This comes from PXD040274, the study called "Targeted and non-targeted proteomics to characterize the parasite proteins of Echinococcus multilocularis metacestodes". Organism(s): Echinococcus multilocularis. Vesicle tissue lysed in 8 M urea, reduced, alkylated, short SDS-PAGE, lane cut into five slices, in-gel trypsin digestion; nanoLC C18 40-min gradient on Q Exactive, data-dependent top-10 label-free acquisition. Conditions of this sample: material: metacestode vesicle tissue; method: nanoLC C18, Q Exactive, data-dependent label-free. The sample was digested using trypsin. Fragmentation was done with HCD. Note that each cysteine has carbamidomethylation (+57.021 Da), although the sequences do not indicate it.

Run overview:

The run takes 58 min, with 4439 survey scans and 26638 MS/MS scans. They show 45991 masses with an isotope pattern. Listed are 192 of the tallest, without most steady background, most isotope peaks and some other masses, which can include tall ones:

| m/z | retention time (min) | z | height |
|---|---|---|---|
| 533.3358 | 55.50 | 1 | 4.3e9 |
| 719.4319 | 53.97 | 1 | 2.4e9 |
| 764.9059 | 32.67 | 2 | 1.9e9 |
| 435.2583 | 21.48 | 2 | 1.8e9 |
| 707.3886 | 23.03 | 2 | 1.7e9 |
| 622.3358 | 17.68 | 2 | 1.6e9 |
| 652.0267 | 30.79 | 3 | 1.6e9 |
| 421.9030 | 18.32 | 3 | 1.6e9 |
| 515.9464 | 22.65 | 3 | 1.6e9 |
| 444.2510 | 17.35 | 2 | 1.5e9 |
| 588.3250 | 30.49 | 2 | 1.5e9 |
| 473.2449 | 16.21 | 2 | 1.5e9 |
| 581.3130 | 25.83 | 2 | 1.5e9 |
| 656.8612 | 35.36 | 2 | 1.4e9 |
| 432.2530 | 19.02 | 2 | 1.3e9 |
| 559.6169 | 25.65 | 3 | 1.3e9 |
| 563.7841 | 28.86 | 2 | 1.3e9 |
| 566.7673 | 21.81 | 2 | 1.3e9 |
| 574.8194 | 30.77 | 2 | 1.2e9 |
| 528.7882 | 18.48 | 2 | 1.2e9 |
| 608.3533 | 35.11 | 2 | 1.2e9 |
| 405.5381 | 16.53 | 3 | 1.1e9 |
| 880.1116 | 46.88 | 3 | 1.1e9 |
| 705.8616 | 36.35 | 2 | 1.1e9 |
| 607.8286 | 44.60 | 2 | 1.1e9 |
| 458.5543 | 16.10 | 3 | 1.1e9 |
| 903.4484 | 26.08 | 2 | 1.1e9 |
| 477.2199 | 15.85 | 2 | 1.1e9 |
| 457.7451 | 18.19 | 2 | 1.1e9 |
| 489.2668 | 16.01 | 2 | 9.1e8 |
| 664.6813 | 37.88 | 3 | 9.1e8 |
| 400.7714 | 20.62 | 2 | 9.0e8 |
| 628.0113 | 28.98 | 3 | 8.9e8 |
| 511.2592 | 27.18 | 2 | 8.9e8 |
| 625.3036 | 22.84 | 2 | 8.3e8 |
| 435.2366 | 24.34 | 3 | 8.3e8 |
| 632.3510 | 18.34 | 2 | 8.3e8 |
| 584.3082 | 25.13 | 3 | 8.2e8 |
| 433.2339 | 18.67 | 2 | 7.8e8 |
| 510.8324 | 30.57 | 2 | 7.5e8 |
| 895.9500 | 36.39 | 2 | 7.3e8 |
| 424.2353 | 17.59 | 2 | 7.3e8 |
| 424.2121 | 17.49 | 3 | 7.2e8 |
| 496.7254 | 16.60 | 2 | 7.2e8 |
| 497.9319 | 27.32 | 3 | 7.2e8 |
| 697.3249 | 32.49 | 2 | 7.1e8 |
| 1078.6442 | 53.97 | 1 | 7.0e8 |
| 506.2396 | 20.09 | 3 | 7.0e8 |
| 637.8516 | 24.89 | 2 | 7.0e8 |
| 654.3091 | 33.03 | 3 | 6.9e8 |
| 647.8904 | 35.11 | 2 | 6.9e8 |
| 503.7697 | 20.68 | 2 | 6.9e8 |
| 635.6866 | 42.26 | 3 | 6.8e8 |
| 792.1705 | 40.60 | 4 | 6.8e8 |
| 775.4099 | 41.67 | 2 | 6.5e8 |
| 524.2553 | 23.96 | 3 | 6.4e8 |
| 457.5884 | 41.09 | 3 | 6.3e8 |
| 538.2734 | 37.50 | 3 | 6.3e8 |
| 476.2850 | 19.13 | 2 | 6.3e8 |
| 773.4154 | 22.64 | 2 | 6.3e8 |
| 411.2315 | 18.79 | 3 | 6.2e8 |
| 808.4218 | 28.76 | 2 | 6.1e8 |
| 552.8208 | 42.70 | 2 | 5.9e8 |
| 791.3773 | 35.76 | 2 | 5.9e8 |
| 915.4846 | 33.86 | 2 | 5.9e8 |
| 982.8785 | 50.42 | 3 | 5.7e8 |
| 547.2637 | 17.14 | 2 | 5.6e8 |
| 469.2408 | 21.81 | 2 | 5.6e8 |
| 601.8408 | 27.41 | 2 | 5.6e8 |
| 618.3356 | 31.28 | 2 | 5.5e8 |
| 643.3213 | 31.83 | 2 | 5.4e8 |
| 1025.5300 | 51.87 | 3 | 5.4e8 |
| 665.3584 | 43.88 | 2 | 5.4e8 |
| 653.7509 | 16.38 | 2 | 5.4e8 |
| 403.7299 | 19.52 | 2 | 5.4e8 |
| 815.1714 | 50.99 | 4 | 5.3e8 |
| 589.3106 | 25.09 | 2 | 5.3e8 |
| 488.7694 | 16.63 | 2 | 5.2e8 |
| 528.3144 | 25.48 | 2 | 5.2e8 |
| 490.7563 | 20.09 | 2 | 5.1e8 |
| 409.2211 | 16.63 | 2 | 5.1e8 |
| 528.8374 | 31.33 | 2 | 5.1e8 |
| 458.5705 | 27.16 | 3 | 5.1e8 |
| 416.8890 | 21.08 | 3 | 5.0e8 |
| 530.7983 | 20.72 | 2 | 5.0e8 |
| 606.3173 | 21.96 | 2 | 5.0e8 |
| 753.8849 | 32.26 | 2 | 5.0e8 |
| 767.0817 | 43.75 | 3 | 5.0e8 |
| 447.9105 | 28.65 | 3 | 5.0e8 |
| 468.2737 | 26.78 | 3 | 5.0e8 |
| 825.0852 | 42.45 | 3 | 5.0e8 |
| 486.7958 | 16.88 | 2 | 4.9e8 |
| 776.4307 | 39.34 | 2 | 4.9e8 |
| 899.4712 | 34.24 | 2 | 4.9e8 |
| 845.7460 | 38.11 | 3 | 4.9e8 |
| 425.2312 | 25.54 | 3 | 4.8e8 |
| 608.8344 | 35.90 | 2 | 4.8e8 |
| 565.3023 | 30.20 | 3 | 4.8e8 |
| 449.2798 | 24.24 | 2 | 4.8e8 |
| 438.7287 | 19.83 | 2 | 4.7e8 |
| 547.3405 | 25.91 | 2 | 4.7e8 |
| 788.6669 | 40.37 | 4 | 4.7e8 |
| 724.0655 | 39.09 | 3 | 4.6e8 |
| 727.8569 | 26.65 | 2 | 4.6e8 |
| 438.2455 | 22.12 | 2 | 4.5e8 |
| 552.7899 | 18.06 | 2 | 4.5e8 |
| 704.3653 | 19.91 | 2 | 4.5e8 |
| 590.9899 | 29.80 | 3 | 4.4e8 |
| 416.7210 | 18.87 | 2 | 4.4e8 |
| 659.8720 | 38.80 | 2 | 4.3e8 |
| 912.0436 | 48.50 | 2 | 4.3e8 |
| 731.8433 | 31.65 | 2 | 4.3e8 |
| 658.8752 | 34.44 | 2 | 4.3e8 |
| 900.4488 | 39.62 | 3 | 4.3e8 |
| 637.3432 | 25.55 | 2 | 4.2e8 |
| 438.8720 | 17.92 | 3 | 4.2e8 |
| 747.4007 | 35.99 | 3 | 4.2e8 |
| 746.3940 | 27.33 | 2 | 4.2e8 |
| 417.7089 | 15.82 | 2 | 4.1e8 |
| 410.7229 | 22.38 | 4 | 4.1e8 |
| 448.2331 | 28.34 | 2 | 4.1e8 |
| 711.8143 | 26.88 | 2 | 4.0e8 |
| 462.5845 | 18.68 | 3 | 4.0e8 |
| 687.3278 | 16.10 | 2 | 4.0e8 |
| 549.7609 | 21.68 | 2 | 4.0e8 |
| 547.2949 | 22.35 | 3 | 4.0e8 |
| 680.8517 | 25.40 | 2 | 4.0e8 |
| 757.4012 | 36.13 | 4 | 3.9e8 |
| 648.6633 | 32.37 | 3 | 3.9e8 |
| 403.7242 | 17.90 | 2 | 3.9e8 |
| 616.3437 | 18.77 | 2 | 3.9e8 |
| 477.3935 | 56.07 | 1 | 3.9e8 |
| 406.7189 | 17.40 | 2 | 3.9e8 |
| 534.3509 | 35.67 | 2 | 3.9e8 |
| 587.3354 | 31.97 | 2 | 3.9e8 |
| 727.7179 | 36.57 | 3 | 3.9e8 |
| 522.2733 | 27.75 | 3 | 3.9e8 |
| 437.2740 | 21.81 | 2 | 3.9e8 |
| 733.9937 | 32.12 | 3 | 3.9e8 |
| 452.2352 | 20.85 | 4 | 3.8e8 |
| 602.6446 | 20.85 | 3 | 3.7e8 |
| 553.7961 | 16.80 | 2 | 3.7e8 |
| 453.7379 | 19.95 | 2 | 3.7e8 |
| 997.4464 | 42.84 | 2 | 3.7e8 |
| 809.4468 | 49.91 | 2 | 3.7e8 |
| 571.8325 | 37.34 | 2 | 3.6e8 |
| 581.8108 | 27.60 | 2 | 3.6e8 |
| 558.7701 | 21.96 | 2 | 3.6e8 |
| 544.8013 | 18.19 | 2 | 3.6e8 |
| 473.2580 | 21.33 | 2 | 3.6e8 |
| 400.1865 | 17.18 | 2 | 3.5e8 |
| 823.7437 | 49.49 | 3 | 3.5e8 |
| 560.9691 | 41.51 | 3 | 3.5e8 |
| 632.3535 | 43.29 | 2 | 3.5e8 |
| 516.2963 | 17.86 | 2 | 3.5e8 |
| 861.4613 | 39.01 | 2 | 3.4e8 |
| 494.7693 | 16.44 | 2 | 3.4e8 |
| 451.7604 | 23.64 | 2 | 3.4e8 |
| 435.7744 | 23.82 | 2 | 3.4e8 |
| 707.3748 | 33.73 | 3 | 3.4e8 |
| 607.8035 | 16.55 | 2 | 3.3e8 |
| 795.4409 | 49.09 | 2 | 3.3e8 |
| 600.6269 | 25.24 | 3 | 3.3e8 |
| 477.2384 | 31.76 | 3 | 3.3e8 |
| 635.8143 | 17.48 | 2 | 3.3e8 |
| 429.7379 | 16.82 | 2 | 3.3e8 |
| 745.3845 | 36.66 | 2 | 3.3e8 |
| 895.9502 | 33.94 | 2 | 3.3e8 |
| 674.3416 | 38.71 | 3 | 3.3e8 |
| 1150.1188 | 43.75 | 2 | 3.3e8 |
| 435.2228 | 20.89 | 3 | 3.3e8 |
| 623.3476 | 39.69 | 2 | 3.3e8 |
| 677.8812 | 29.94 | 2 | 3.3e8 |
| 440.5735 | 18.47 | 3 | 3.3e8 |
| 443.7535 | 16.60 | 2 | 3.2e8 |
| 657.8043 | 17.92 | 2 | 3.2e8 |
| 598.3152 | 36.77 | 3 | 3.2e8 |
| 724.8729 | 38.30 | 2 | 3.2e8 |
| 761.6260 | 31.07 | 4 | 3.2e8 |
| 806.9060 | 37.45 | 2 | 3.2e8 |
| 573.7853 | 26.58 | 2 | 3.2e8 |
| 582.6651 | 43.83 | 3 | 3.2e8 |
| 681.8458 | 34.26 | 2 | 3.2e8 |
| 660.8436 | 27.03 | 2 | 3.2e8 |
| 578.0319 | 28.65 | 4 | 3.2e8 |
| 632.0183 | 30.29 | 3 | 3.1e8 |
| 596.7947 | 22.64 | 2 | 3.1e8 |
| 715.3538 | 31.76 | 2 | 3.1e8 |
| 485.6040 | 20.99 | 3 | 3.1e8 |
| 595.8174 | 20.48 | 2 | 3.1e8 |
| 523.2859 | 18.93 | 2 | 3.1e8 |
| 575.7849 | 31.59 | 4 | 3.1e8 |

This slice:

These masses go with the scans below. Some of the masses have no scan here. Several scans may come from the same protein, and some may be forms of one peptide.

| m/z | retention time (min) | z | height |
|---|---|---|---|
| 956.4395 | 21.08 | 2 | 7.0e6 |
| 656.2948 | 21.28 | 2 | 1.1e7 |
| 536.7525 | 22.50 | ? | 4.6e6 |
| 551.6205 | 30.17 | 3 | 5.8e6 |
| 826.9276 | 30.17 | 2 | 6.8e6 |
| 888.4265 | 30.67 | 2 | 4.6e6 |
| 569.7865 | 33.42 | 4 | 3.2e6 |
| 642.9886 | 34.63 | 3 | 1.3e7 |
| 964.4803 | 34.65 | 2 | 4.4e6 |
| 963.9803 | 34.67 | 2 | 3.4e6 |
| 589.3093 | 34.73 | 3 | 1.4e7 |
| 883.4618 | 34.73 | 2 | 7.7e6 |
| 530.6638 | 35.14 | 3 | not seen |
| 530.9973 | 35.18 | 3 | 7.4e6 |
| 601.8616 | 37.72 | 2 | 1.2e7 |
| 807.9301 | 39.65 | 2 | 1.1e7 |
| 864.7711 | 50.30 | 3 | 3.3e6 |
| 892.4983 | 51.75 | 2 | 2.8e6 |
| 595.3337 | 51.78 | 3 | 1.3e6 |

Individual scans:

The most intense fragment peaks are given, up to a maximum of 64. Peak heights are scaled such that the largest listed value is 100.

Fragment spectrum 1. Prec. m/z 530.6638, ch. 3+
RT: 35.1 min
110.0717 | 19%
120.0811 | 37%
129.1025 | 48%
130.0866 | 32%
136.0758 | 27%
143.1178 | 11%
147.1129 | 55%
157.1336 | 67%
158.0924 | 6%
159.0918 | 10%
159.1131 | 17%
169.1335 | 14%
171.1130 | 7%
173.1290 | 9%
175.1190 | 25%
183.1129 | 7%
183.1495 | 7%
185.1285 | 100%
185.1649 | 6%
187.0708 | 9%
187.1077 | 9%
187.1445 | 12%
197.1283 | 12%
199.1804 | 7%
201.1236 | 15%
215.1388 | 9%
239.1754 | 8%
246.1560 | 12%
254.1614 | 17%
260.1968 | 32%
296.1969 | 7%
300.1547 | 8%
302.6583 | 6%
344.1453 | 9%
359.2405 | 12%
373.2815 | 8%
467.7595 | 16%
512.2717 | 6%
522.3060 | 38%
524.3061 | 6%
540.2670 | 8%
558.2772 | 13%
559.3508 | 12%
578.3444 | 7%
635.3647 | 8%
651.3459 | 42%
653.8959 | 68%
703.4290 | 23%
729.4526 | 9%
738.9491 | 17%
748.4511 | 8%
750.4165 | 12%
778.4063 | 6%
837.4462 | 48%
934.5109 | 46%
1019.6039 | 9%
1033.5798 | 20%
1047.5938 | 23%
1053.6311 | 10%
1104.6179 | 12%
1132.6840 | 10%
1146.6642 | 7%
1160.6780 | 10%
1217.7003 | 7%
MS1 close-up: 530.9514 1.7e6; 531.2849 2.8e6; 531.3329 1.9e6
Labelled peaks: 185.1285 b2, 653.8959 y12²⁺, 157.1336 a2, 147.1129 y1, 129.1025 y1-H2O, 260.1968 y2, 130.0866 y1-NH3, 703.4290 y13²⁺, 738.9491 y14²⁺, 559.3508 y5, 187.1445 y3²⁺, 1053.6311 y10, 729.4526 y7, 373.2815 y3, 635.3647 int PRPVQG, 300.1547 int IGE, 578.3444 int PRPVQ, 1217.7003 b12
Leading candidate: LAVPRPVQGIGEIIK
Estimated probability: 99%

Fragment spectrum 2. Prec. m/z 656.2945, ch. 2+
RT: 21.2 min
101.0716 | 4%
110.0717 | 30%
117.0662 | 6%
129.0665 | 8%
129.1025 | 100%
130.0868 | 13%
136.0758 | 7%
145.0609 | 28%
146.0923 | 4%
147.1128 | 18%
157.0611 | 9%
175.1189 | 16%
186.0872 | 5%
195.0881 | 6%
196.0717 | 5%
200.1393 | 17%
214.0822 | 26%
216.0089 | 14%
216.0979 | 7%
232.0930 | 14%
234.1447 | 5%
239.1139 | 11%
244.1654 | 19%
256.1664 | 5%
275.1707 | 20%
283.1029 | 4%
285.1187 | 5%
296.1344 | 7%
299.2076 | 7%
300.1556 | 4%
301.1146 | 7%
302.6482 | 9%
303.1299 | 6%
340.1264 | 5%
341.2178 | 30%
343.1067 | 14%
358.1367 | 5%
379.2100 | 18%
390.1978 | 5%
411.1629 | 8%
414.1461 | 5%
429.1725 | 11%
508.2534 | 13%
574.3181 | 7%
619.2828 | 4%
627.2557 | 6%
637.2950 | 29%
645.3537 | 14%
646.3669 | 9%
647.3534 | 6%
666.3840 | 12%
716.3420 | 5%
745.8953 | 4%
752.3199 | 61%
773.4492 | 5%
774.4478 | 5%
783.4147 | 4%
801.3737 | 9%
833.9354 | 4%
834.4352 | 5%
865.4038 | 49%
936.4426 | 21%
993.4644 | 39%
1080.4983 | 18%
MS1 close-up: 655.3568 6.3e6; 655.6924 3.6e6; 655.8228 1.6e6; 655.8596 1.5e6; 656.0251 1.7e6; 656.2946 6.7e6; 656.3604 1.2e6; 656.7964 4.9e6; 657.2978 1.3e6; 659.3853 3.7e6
Labelled peaks: 752.3199 y6, 865.4038 y7, 993.4644 y9, 637.2950 y5, 145.0609 b2, 214.0822 b3-H2O, 936.4426 y8, 379.2100 y3, 1080.4983 y10, 175.1189 y1, 232.0930 b3, 508.2534 y4, 429.1725 b6-H2O, 129.0665 int GA, 301.1146 b4-H2O, 216.0979 int SGA, 303.1299 int SSGA, 117.0662 a2, 358.1367 b5-H2O, 101.0716 int GA-CO, 300.1556 int AID, 619.2828 y5-H2O
Leading candidate: SGSSGAIDEEGFR
Estimated probability: 99%
Likely co-fragmented peptide: AKVTGHTGPDNLKAALDGAK, 3+, precursor 655.36. Ions: 147.1128 y1, 200.1393 b2, 275.1707 y3, 299.2076 b3, 390.1978 y4, 574.3181 y6, 645.3537 y7, 773.4492 y8

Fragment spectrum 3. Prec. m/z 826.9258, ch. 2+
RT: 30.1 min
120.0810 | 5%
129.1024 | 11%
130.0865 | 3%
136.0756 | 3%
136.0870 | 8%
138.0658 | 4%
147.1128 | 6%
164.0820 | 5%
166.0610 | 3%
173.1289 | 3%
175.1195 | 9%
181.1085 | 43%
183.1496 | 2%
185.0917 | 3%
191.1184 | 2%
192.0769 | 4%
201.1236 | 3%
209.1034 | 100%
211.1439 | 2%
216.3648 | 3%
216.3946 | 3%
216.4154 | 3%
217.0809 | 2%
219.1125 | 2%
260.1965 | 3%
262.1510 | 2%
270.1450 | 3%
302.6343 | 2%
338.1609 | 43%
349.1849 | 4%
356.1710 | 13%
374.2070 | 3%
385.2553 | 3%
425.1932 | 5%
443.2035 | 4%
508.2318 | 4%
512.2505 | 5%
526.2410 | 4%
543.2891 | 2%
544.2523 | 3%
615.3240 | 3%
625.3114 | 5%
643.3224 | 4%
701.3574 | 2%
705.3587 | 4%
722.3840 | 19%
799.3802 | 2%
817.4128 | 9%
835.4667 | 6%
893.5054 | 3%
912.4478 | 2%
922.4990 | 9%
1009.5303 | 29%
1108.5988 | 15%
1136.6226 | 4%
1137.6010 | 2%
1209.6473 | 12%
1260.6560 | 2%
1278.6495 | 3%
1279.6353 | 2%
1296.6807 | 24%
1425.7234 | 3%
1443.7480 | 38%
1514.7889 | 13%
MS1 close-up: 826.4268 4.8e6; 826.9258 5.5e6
Labelled peaks: 209.1034 b2, 338.1609 b3-H2O, 181.1085 a2, 1443.7480 y13, 1009.5303 y9, 1296.6807 y12, 722.3840 y6, 1108.5988 y10, 356.1710 b3, 1514.7889 y14, 1209.6473 y11, 922.4990 y8, 175.1195 y1, 817.4128 precursor-H2O²⁺, 835.4667 y7, 120.0810 imm(F), 425.1932 b4-H2O, 512.2505 y4, 625.3114 b6-H2O, 705.3587 y6-NH3, 526.2410 b5-H2O, 643.3224 b6, 349.1849 y3, 443.2035 b4, 136.0756 imm(Y), 615.3240 a6, 173.1289 int TV-CO, 544.2523 b5, 201.1236 int TV, 374.2070 int PIY, 219.1125 int AF, 262.1510 y2, 183.1496 int LP-CO, 211.1439 int LP, 799.3802 b8-H2O, 191.1184 int AF-CO
Leading candidate: HAFSTVSSLPIYSSR with an M+1 precursor
Estimated probability: 99%

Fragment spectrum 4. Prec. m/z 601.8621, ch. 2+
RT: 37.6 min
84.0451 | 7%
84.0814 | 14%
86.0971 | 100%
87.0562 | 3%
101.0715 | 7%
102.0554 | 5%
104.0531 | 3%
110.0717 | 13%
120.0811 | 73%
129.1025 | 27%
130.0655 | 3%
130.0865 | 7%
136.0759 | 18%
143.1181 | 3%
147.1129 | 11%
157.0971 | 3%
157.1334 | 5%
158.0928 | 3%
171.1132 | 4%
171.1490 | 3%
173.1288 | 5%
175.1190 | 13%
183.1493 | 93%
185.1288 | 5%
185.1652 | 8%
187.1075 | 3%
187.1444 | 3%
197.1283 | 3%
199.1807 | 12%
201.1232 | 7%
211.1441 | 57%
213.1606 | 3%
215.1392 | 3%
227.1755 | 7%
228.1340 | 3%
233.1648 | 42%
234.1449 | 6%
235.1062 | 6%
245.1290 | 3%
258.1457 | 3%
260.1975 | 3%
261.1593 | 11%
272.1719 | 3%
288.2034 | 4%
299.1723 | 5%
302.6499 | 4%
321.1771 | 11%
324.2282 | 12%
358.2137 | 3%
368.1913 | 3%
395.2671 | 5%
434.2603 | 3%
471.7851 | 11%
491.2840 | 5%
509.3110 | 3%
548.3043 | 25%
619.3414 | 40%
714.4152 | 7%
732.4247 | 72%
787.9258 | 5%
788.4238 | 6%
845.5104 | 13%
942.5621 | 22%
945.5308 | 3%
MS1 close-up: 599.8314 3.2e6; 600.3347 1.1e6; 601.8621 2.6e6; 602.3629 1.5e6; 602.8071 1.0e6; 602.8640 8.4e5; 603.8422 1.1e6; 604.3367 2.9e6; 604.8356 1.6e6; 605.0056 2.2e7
Labelled peaks: 86.0971 imm(L/I), 183.1493 int PI-CO, 120.0811 imm(F), 732.4247 y8, 211.1441 int PI, 233.1648 a2, 619.3414 y7, 129.1025 y1-H2O, 548.3043 y6, 942.5621 y10, 84.0814 imm(K-NH3), 845.5104 y9, 324.2282 int PII, 199.1807 int II-CO, 321.1771 y3, 261.1593 b2, 147.1129 y1, 471.7851 y10²⁺, 227.1755 int II, 130.0865 y1-NH3, 201.1232 int LS, 714.4152 y8-H2O, 234.1449 y2, 173.1288 int LS-CO, 395.2671 int PIIA, 157.1334 int IA-CO, 491.2840 y5, 299.1723 int IAGG, 185.1288 int IA, 171.1132 int GL, 228.1340 int GGL, 509.3110 int PIIAGG, 143.1181 int GL-CO, 358.2137 b3, 245.1290 int FP, 258.1457 int GLS, 434.2603 y4
Leading candidate: LFPIIAGGLSSK
Estimated probability: 99%

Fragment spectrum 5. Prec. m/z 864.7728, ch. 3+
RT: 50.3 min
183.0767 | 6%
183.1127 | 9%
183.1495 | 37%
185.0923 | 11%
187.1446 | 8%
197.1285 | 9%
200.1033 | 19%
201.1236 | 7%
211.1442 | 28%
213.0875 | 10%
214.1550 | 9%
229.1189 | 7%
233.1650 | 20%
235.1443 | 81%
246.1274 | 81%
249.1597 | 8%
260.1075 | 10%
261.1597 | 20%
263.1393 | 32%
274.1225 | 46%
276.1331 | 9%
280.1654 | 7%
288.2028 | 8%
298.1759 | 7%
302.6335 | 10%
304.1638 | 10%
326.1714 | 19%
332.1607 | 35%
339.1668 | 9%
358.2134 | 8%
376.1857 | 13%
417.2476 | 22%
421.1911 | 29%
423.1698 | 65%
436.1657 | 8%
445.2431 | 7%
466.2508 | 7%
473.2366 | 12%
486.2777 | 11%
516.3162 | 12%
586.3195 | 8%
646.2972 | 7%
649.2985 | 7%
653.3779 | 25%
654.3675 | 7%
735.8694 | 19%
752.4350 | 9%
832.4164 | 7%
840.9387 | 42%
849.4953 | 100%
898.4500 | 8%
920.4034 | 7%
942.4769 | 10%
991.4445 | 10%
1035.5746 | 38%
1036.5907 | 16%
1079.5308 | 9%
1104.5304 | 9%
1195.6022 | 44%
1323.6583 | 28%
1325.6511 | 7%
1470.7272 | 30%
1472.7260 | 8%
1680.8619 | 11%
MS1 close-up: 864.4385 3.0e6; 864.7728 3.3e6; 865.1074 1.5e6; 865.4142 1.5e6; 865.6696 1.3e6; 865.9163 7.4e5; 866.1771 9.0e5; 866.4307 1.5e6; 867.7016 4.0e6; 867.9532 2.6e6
Labelled peaks: 849.4953 y7, 246.1274 int CI-CO, 235.1443 a2, 423.1698 b3, 274.1225 int CI, 1195.6022 y9, 840.9387 y13²⁺, 1035.5746 y8, 183.1495 int PI-CO, 263.1393 b2, 1470.7272 y11, 421.1911 int CIF, 211.1442 int PI, 1323.6583 y10, 653.3779 y5, 417.2476 y3, 261.1597 int IF, 233.1650 int IF-CO, 735.8694 y11²⁺, 326.1714 int LDP, 376.1857 int FLD, 516.3162 y4, 473.2366 int FLDP, 185.0923 int DP-CO, 1680.8619 y13, 260.1075 int VC, 213.0875 int DP, 304.1638 y2, 197.1285 int PV, 752.4350 y6, 276.1331 int FQ, 1079.5308 b17-NH3²⁺, 898.4500 y14²⁺, 358.2134 int PIF, 436.1657 int FQC, 201.1236 int LD-CO, 229.1189 int LD, 832.4164 y13-NH3²⁺
Leading candidate: YVCIFLDPIFQCWPVHVLER with an M+1 precursor
Estimated probability: 99%

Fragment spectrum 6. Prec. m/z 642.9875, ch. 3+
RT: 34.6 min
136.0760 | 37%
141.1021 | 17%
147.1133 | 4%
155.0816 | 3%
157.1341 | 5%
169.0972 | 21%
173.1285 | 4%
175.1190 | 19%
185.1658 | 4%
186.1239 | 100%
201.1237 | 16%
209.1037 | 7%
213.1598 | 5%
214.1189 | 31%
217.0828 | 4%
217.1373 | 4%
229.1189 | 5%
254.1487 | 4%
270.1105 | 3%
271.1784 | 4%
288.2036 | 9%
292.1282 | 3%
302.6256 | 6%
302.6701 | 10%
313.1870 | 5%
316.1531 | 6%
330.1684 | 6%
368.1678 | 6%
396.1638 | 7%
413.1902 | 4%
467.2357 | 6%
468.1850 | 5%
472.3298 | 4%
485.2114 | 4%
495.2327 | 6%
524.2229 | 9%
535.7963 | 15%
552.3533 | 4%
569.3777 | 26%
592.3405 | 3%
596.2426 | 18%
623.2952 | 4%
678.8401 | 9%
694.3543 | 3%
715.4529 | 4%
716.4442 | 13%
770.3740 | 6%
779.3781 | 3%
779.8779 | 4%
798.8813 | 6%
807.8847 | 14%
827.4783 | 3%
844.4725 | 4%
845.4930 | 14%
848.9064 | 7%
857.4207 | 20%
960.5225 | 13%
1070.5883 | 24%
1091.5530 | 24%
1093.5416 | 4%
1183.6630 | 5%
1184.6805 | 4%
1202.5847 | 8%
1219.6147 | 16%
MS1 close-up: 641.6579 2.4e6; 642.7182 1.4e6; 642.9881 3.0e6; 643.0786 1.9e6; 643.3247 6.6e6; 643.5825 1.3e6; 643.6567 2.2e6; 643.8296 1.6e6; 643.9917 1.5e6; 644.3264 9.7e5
Labelled peaks: 186.1239 a2, 214.1189 b2, 569.3777 y5, 1091.5530 y9, 169.0972 int PA, 857.4207 y16²⁺, 175.1190 y1, 141.1021 int PA-CO, 1219.6147 y10, 807.8847 y15²⁺, 845.4930 y7, 960.5225 y8, 716.4442 y6, 678.8401 y11²⁺, 288.2036 y2, 1202.5847 y10-NH3, 848.9064 y16-NH3²⁺, 770.3740 y14-H2O²⁺, 798.8813 y15-H2O²⁺, 313.1870 b3, 779.8779 y14²⁺ 13C, 472.3298 y4, 552.3533 y5-NH3, 271.1784 y2-NH3, 827.4783 y7-H2O, 779.3781 y14²⁺
Leading candidate: NVVGSGGHQMDEFPALLR
Estimated probability: 99%
Likely co-fragmented peptide: HASGDQYQATDLVIPEEGKLELR, 4+, precursor 643.08. Ions: 209.1037 b2, 468.1850 b5, 596.2426 b6, 1070.5883 y9, 1183.6630 y10

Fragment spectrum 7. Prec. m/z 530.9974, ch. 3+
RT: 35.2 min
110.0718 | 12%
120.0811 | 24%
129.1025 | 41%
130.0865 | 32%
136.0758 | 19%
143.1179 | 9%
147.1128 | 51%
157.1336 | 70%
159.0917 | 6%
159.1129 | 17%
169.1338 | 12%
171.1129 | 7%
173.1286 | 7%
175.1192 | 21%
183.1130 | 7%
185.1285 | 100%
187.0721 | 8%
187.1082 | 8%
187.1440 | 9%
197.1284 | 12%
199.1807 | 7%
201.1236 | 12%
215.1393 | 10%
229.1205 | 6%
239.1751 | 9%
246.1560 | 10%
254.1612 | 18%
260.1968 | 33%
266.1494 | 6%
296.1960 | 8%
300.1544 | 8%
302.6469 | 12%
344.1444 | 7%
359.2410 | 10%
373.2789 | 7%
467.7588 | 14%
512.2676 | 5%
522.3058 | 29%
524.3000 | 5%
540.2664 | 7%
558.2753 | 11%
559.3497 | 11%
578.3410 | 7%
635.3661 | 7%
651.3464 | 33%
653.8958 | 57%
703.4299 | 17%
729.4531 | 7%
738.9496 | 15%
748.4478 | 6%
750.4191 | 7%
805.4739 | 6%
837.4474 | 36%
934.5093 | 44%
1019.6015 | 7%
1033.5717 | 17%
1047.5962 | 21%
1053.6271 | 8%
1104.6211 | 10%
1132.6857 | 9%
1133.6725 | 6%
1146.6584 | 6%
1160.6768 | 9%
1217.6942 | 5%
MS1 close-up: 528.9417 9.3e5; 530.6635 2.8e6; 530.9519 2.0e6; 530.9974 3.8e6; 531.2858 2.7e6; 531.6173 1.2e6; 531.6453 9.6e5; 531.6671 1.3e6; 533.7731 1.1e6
Labelled peaks: 185.1285 b2, 157.1336 a2, 653.8958 y12²⁺, 147.1128 y1, 129.1025 y1-H2O, 260.1968 y2, 130.0865 y1-NH3, 703.4299 y13²⁺, 738.9496 y14²⁺, 559.3497 y5, 187.1440 y3²⁺, 300.1544 int IGE, 1053.6271 y10, 729.4531 y7, 578.3410 int PRPVQ, 635.3661 int PRPVQG, 373.2789 y3, 1217.6942 b12
Leading candidate: LAVPRPVQGIGEIIK with an M+1 precursor
Estimated probability: 99%

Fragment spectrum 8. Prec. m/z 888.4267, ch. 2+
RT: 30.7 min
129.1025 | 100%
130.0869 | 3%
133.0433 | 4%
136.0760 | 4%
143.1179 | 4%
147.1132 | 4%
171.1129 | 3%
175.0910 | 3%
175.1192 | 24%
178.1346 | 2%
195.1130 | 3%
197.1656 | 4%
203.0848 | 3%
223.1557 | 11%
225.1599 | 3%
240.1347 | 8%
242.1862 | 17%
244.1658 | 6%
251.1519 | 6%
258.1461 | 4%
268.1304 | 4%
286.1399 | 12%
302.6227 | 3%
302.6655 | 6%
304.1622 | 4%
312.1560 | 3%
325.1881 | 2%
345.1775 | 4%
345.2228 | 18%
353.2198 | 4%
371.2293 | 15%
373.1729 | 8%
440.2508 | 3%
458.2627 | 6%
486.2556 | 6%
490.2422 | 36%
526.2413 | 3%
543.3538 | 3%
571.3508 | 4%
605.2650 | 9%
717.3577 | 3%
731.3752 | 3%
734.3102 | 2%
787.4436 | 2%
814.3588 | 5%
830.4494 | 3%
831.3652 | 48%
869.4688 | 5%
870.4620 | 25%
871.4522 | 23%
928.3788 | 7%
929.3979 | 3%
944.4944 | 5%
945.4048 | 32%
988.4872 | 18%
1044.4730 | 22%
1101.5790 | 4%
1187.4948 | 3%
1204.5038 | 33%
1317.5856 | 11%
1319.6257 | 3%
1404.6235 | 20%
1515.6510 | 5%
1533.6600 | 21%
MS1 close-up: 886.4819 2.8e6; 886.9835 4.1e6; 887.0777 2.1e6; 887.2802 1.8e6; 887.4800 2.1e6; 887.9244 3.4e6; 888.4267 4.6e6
Labelled peaks: 831.3652 y6, 490.2422 y3, 1204.5038 y9, 945.4048 y7, 175.1192 y1, 1044.4730 y8, 1533.6600 y12, 1404.6235 y11, 242.1862 b2, 371.2293 b3, 1317.5856 y10, 605.2650 y4, 240.1347 int KE-H2O, 928.3788 y7-NH3, 458.2627 b4, 944.4944 b8, 1515.6510 y12-H2O, 258.1461 int KE, 571.3508 b5, 133.0433 imm(C(cam)), 345.1775 int KES, 304.1622 y2, 353.2198 b3-H2O, 830.4494 b7, 731.3752 b6, 1187.4948 y9-NH3, 543.3538 a5, 440.2508 b4-H2O, 225.1599 b2-NH3, 734.3102 y5
Leading candidate: IKESLCVNPEDWER with an M+1 precursor
Estimated probability: 99%

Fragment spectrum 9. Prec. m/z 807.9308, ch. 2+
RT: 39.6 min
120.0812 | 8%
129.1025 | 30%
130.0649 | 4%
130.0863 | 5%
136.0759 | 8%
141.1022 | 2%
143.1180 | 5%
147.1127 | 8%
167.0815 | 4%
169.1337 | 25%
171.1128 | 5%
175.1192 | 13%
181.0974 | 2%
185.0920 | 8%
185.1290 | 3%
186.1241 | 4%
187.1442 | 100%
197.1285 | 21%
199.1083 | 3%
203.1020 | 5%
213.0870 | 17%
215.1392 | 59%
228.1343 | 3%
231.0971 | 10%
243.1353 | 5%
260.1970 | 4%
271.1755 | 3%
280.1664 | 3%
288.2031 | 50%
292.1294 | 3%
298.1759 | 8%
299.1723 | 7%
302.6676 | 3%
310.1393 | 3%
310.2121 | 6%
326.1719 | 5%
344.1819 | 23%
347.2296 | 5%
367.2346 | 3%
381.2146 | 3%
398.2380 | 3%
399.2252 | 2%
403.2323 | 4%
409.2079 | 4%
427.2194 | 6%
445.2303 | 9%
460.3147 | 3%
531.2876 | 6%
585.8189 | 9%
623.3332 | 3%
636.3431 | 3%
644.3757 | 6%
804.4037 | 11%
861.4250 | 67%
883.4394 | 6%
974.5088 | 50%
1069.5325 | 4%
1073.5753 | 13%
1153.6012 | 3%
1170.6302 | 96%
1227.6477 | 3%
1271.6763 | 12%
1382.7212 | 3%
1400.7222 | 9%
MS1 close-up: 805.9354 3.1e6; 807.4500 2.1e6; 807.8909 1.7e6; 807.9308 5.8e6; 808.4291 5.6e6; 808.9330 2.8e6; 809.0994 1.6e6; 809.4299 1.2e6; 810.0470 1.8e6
Labelled peaks: 187.1442 a2, 1170.6302 y10, 861.4250 y7, 215.1392 b2, 974.5088 y8, 288.2031 y2, 344.1819 b3, 197.1285 b2-H2O, 213.0870 int ET-H2O, 175.1192 y1, 1073.5753 y9, 1271.6763 y11, 804.4037 y6, 231.0971 int ET, 585.8189 y10²⁺, 1400.7222 y12, 445.2303 b4, 298.1759 int TPV, 310.2121 int PVL, 427.2194 b4-H2O, 644.3757 y5, 531.2876 y4, 171.1128 int LG, 326.1719 b3-H2O, 243.1353 int LE, 203.1020 int ET-CO, 143.1180 int LG-CO, 403.2323 y3, 280.1664 int TPV-H2O, 199.1083 int TP, 1153.6012 y10-NH3, 1382.7212 y12-H2O, 271.1755 y2-NH3, 636.3431 y11²⁺, 367.2346 int PVLG, 181.0974 int TP-H2O
Leading candidate: TLETPVLGCLQDLR
Estimated probability: 99%

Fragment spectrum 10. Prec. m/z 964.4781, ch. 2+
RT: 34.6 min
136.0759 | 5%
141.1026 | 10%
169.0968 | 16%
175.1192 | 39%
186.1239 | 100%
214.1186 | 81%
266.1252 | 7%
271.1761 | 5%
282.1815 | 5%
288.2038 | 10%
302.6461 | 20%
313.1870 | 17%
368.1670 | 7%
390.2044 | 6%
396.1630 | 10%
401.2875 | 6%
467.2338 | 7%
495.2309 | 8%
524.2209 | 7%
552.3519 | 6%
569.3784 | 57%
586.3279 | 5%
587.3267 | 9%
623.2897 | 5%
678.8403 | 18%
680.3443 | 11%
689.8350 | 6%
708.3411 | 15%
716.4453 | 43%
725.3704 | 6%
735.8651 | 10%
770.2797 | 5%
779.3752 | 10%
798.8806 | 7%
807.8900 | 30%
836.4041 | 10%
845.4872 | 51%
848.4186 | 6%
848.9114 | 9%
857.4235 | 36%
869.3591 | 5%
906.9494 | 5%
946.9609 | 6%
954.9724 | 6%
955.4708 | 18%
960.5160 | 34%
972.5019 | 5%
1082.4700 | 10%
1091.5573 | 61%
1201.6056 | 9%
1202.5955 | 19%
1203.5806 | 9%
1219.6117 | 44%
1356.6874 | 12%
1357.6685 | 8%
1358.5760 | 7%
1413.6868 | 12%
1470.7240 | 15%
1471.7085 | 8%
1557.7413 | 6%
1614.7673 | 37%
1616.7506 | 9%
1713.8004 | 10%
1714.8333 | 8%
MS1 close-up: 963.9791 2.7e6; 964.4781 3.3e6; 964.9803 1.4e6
Labelled peaks: 186.1239 a2, 214.1186 b2, 1091.5573 y9, 569.3784 y5, 845.4872 y7, 1219.6117 y10, 716.4453 y6, 175.1192 y1, 1614.7673 y15, 857.4235 y16²⁺, 960.5160 y8, 807.8900 y15²⁺, 1202.5955 y10-NH3, 678.8403 y11²⁺, 955.4708 precursor-NH3²⁺, 313.1870 b3, 169.0968 int PA, 708.3411 b8, 1470.7240 y13, 1356.6874 y11, 1413.6868 y12, 680.3443 a8, 1082.4700 b11, 735.8651 y13²⁺, 836.4041 b9, 288.2038 y2, 141.1026 int PA-CO, 779.3752 y14²⁺, 1201.6056 y10-H2O, 848.9114 y16-NH3²⁺, 1358.5760 b13, 798.8806 y15-H2O²⁺, 266.1252 int HQ, 401.2875 y3, 848.4186 y16-H2O²⁺, 552.3519 y5-NH3, 954.9724 precursor-H2O²⁺, 1557.7413 y14, 906.9494 y17²⁺, 282.1815 int PAL, 271.1761 y2-NH3
Leading candidate: NVVGSGGHQMDEFPALLR with an M+1 precursor
Estimated probability: 99%

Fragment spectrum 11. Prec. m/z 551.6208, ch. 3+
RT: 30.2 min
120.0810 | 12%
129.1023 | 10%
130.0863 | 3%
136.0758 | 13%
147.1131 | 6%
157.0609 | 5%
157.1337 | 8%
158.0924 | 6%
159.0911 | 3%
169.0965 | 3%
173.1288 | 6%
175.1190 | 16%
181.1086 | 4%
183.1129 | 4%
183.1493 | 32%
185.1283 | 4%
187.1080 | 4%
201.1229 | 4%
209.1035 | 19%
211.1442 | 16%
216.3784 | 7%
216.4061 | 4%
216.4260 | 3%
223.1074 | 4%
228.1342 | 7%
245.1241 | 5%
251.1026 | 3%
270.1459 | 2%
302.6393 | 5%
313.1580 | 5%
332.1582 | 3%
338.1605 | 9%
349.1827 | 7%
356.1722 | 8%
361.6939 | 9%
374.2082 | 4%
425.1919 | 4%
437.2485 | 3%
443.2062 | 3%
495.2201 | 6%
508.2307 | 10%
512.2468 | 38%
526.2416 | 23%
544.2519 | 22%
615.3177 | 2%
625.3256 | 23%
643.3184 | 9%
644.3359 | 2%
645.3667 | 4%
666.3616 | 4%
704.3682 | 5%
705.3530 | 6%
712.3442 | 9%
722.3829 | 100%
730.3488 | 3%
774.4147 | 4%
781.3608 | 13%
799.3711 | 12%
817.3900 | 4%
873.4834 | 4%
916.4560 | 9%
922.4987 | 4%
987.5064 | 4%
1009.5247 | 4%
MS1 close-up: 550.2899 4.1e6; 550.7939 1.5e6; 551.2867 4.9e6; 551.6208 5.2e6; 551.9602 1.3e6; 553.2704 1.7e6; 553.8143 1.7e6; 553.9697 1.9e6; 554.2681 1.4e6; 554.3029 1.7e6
Labelled peaks: 722.3829 y6, 512.2468 y4, 183.1493 int LP-CO, 526.2416 b5-H2O, 625.3256 y5, 544.2519 b5, 209.1035 b2, 211.1442 int LP, 175.1190 y1, 136.0758 imm(Y), 120.0810 imm(F), 799.3711 b8-H2O, 361.6939 y6²⁺, 338.1605 b3-H2O, 712.3442 b7-H2O, 643.3184 b6, 356.1722 b3, 349.1827 y3, 158.0924 y1-NH3, 495.2201 y4-NH3, 705.3530 y6-NH3, 173.1288 int TV-CO, 313.1580 b6-H2O²⁺, 704.3682 y6-H2O, 245.1241 y2-NH3, 201.1229 int TV, 374.2082 int PIY, 187.1080 int VS, 425.1919 b4-H2O, 817.3900 b8, 183.1129 int TV-H2O, 181.1086 a2, 922.4987 y8, 1009.5247 y9, 223.1074 int YS-CO, 251.1026 int YS, 730.3488 b7, 169.0965 int VS-H2O, 443.2062 b4, 332.1582 y3-NH3
Leading candidate: HAFSTVSSLPIYSSR with an M+1 precursor
Estimated probability: 99%

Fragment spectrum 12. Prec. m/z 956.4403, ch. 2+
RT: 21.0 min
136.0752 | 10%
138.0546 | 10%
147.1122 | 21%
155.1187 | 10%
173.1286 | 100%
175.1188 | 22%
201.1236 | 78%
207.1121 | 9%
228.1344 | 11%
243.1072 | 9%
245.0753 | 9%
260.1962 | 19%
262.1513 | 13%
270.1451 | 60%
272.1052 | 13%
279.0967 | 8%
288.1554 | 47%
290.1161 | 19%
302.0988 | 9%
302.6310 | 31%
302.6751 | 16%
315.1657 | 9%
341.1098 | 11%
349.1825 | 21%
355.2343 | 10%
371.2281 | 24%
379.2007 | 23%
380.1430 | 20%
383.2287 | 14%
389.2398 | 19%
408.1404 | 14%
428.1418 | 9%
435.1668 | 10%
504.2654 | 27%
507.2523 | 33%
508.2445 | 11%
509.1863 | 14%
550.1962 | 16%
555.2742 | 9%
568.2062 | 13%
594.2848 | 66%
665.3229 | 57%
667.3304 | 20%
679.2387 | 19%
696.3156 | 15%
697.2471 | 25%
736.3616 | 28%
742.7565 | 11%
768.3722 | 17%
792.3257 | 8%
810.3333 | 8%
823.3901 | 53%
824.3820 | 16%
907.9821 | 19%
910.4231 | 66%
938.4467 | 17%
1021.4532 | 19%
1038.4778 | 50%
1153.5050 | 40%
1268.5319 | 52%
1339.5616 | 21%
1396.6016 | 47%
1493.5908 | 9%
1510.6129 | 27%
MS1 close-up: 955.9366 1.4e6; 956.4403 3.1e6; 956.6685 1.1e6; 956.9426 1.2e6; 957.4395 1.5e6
Labelled peaks: 173.1286 a2, 201.1236 b2, 910.4231 y10, 594.2848 y6, 270.1451 b3-H2O, 665.3229 y7, 823.3901 y9, 1268.5319 y13, 1038.4778 y11, 288.1554 b3, 1396.6016 y15, 1153.5050 y12, 507.2523 y5, 736.3616 y8, 175.1188 y1, 349.1825 y3, 1339.5616 y14, 1021.4532 y11-NH3, 383.2287 b4-H2O, 262.1513 y2, 228.1344 int LN, 555.2742 b6-NH3, 302.0988 int ADD, 315.1657 int SLN, 243.1072 int NGA
Leading candidate: SLSLNGADDQSSAASGTSSR with an M+1 precursor
Estimated probability: 99%

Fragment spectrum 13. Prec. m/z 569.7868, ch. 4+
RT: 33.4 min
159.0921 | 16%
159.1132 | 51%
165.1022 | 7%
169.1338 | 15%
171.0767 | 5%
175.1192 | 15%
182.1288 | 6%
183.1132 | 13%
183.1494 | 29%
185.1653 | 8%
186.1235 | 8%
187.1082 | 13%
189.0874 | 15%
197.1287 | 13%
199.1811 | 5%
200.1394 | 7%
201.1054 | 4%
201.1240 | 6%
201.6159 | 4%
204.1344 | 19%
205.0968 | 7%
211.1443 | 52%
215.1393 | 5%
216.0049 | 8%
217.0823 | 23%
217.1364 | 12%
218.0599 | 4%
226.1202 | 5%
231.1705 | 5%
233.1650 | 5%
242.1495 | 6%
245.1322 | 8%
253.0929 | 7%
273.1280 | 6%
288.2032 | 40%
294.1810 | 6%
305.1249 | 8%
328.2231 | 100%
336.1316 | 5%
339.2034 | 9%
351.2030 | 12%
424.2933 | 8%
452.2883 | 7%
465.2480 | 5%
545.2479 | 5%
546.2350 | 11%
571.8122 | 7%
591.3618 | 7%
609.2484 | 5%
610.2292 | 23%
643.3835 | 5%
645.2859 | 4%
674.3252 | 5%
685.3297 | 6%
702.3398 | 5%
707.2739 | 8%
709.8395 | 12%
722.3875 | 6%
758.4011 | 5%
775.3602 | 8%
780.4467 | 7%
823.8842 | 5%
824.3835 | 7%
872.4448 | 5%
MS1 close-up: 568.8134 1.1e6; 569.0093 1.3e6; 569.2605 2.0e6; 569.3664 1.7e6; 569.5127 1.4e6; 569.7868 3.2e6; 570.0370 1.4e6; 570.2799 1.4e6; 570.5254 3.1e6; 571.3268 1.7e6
Labelled peaks: 288.2032 y2, 159.0921 imm(W), 175.1192 y1, 217.1364 a2, 245.1322 b2, 780.4467 y6, 571.8122 y10²⁺, 545.2479 b14³⁺, 643.3835 y5
Leading candidate: LMLVDCWDTPGAHHLQNIR
Estimated probability: 35%

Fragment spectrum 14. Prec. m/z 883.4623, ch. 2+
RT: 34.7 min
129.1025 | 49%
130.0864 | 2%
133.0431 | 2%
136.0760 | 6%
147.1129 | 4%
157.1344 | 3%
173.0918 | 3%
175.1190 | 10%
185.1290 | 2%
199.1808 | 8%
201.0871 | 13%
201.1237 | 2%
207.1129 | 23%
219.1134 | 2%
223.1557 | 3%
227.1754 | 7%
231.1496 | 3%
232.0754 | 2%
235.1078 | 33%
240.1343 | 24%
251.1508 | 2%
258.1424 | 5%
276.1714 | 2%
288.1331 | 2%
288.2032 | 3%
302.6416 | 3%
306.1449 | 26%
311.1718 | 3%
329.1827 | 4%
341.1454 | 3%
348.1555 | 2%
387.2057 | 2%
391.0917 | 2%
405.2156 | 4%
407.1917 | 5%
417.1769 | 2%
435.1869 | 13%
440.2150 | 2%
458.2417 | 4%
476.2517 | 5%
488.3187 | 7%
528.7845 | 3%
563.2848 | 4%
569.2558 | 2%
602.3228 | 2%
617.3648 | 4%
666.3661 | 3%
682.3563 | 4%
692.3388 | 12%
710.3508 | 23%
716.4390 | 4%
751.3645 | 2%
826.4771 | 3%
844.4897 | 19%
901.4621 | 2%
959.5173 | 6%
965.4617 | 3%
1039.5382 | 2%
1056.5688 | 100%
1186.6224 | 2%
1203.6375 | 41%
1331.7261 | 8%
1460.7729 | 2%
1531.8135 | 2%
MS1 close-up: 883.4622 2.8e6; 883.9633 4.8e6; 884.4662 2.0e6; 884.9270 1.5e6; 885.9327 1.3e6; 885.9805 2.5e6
Labelled peaks: 1056.5688 y9, 1203.6375 y10, 235.1078 b2, 306.1449 b3, 207.1129 a2, 710.3508 b6, 844.4897 y7, 435.1869 b4, 201.0871 int AE, 692.3388 b6-H2O, 175.1190 y1, 1331.7261 y11, 488.3187 y4, 959.5173 y8, 476.2517 int FAEK, 407.1917 a4, 682.3563 a6, 329.1827 int AEK, 405.2156 int EKF, 617.3648 y5, 563.2848 b5, 341.1454 int PDQ, 826.4771 y7-H2O, 311.1718 int AEK-H2O, 173.0918 int AE-CO, 288.2032 y2, 528.7845 y9²⁺, 666.3661 y11²⁺, 288.1331 b3-H2O, 1460.7729 y12, 387.2057 int EKF-H2O, 569.2558 int PDQVE, 219.1134 int FA, 1039.5382 y9-NH3, 440.2150 int PDQV, 348.1555 int FAE, 1531.8135 y13, 201.1237 int TV, 276.1714 int KF, 602.3228 y10²⁺, 417.1769 b4-H2O
Leading candidate: SFAEKFPDQVETVLR
Estimated probability: 99%

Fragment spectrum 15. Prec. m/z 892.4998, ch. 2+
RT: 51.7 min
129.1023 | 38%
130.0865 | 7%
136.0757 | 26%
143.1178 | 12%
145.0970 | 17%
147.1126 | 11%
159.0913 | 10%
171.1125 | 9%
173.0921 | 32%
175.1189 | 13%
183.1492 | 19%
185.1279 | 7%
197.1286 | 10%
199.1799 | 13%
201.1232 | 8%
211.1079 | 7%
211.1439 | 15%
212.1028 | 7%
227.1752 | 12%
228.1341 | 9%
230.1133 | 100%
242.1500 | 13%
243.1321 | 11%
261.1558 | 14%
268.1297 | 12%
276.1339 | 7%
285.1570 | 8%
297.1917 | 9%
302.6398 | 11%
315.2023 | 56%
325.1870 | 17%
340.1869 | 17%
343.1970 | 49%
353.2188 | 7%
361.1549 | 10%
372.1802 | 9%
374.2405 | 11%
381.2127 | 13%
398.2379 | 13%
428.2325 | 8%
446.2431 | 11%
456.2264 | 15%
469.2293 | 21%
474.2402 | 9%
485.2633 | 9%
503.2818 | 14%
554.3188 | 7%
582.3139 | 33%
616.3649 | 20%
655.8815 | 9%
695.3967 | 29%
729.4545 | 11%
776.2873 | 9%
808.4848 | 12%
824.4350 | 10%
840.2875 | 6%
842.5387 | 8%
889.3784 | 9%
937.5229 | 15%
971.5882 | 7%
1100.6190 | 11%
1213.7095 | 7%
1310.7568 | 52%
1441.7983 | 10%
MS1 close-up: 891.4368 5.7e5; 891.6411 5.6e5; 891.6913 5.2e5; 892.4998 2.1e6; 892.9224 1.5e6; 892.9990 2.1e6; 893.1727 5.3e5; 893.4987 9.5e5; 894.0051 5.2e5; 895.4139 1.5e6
Labelled peaks: 230.1133 b3, 315.2023 a4, 1310.7568 y11, 343.1970 b4, 129.1023 y1-H2O, 582.3139 int PLEEL, 173.0921 b2, 695.3967 int PLEELI, 469.2293 int PLEE, 616.3649 y5, 183.1492 int PL-CO, 145.0970 a2, 325.1870 b4-H2O, 340.1869 int PLE, 456.2264 b5-H2O, 211.1439 int PL, 261.1558 y2, 503.2818 y4, 199.1799 int LI-CO, 242.1500 int AGL, 227.1752 int LI, 143.1178 int GL-CO, 147.1126 y1, 1100.6190 y9, 243.1321 int LE, 374.2405 y3, 446.2431 a5, 729.4545 y6, 1441.7983 y12, 485.2633 int LEEL, 655.8815 y11²⁺, 228.1341 int LN, 171.1125 int GL, 474.2402 b5, 842.5387 y7, 971.5882 y8, 1213.7095 y10, 130.0865 y1-NH3, 212.1028 b3-H2O
Leading candidate: TAGLMPLEELILELNK
Estimated probability: 99%

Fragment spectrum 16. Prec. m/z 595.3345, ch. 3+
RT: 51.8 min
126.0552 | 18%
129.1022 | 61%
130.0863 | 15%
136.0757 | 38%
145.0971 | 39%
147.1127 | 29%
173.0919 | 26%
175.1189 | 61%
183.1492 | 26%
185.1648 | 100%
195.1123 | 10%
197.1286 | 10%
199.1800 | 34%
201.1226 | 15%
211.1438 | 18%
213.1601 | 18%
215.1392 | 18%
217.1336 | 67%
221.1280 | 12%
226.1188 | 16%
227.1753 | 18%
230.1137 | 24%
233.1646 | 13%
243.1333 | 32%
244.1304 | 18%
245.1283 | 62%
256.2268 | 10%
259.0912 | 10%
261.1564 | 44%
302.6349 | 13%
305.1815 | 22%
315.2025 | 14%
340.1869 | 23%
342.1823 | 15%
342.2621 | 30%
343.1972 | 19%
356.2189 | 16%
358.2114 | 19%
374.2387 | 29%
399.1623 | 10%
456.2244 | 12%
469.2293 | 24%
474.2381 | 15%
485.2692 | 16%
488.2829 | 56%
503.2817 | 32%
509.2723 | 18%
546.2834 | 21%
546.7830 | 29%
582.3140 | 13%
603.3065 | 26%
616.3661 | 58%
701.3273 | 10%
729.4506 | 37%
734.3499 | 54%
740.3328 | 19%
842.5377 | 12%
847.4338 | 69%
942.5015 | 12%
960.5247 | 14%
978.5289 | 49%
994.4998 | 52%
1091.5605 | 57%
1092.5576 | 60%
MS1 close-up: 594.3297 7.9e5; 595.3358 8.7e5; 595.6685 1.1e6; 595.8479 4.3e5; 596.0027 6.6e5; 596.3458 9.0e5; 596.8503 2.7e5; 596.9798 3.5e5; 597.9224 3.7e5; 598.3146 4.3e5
The same neutral mass as scan 15, in a different charge state and at about the same time. Shared peaks include scan 15's b5, y1, y2, y3, y4, y5, y6 and y7.
Labelled peaks: 129.1022 y1-H2O, 616.3661 y5, 261.1564 y2, 145.0971 a2, 729.4506 y6, 503.2817 y4, 374.2387 y3, 147.1127 y1, 173.0919 b2, 469.2293 int PLEE, 230.1137 b3, 340.1869 int PLE, 343.1972 b4, 244.1304 y2-NH3, 356.2189 int ELI, 485.2692 y4-H2O, 474.2381 b5, 130.0863 y1-NH3, 342.1823 int LMP, 315.2025 a4, 582.3140 int PLEEL, 842.5377 y7, 456.2244 b5-H2O
Leading candidate: TAGLMPLEELILELNK
Estimated probability: 99%

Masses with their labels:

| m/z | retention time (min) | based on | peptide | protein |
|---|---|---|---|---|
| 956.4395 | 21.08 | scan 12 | SLSLNGADDQSSAASGTSSR with an M+1 precursor | CLIP associating protein 1 (A0A068YGV2) |
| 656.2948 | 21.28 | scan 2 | SGSSGAIDEEGFR | CLIP associating protein 1 (A0A068YGV2) |
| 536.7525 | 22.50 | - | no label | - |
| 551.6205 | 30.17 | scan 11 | HAFSTVSSLPIYSSR with an M+1 precursor | CLIP associating protein 1 (A0A068YGV2) |
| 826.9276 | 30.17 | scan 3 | HAFSTVSSLPIYSSR with an M+1 precursor | CLIP associating protein 1 (A0A068YGV2) |
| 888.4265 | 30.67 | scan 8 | IKESLCVNPEDWER with an M+1 precursor | CLIP associating protein 1 (A0A068YGV2) |
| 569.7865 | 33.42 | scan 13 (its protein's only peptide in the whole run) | LMLVDCWDTPGAHHLQNIR (only a guess) | Ras C3 botulinum toxin substrate 1 (A0A068Y6P5), if the peptide is right (rests on one peptide) |
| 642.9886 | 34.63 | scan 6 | NVVGSGGHQMDEFPALLR | CLIP associating protein 1 (A0A068YGV2) |
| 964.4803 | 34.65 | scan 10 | NVVGSGGHQMDEFPALLR with an M+1 precursor | CLIP associating protein 1 (A0A068YGV2) |
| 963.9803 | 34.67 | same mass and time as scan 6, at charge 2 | NVVGSGGHQMDEFPALLR | CLIP associating protein 1 (A0A068YGV2) |
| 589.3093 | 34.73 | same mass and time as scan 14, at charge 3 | SFAEKFPDQVETVLR | CLIP associating protein 1 (A0A068YGV2) |
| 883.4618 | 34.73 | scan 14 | SFAEKFPDQVETVLR | CLIP associating protein 1 (A0A068YGV2) |
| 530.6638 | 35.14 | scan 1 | LAVPRPVQGIGEIIK | CLIP associating protein 1 (A0A068YGV2) |
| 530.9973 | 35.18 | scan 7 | LAVPRPVQGIGEIIK with an M+1 precursor | CLIP associating protein 1 (A0A068YGV2) |
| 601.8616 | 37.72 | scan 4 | LFPIIAGGLSSK | CLIP associating protein 1 (A0A068YGV2) |
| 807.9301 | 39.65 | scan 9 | TLETPVLGCLQDLR | CLIP associating protein 1 (A0A068YGV2) |
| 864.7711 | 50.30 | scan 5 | YVCIFLDPIFQCWPVHVLER with an M+1 precursor | CLIP associating protein 1 (A0A068YGV2) |
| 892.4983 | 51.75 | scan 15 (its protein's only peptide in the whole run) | TAGLMPLEELILELNK | Vacuolar-sorting protein SNF8 (A0A068XY72) (rests on one peptide) |
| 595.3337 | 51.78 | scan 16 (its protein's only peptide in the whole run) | TAGLMPLEELILELNK | Vacuolar-sorting protein SNF8 (A0A068XY72) (rests on one peptide) |

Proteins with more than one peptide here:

- Scans 1, 2, 3, 4, 5, 6, 7, 8, 9, 10, 11, 12 and 14: 10 peptides of CLIP associating protein 1 (EmuJ_000910700, A0A068YGV2). These scans cover residues 17-44, 53-66, 76-107, 171-182, 189-208, 238-252, 265-284 and 506-520 of its 1159 residues.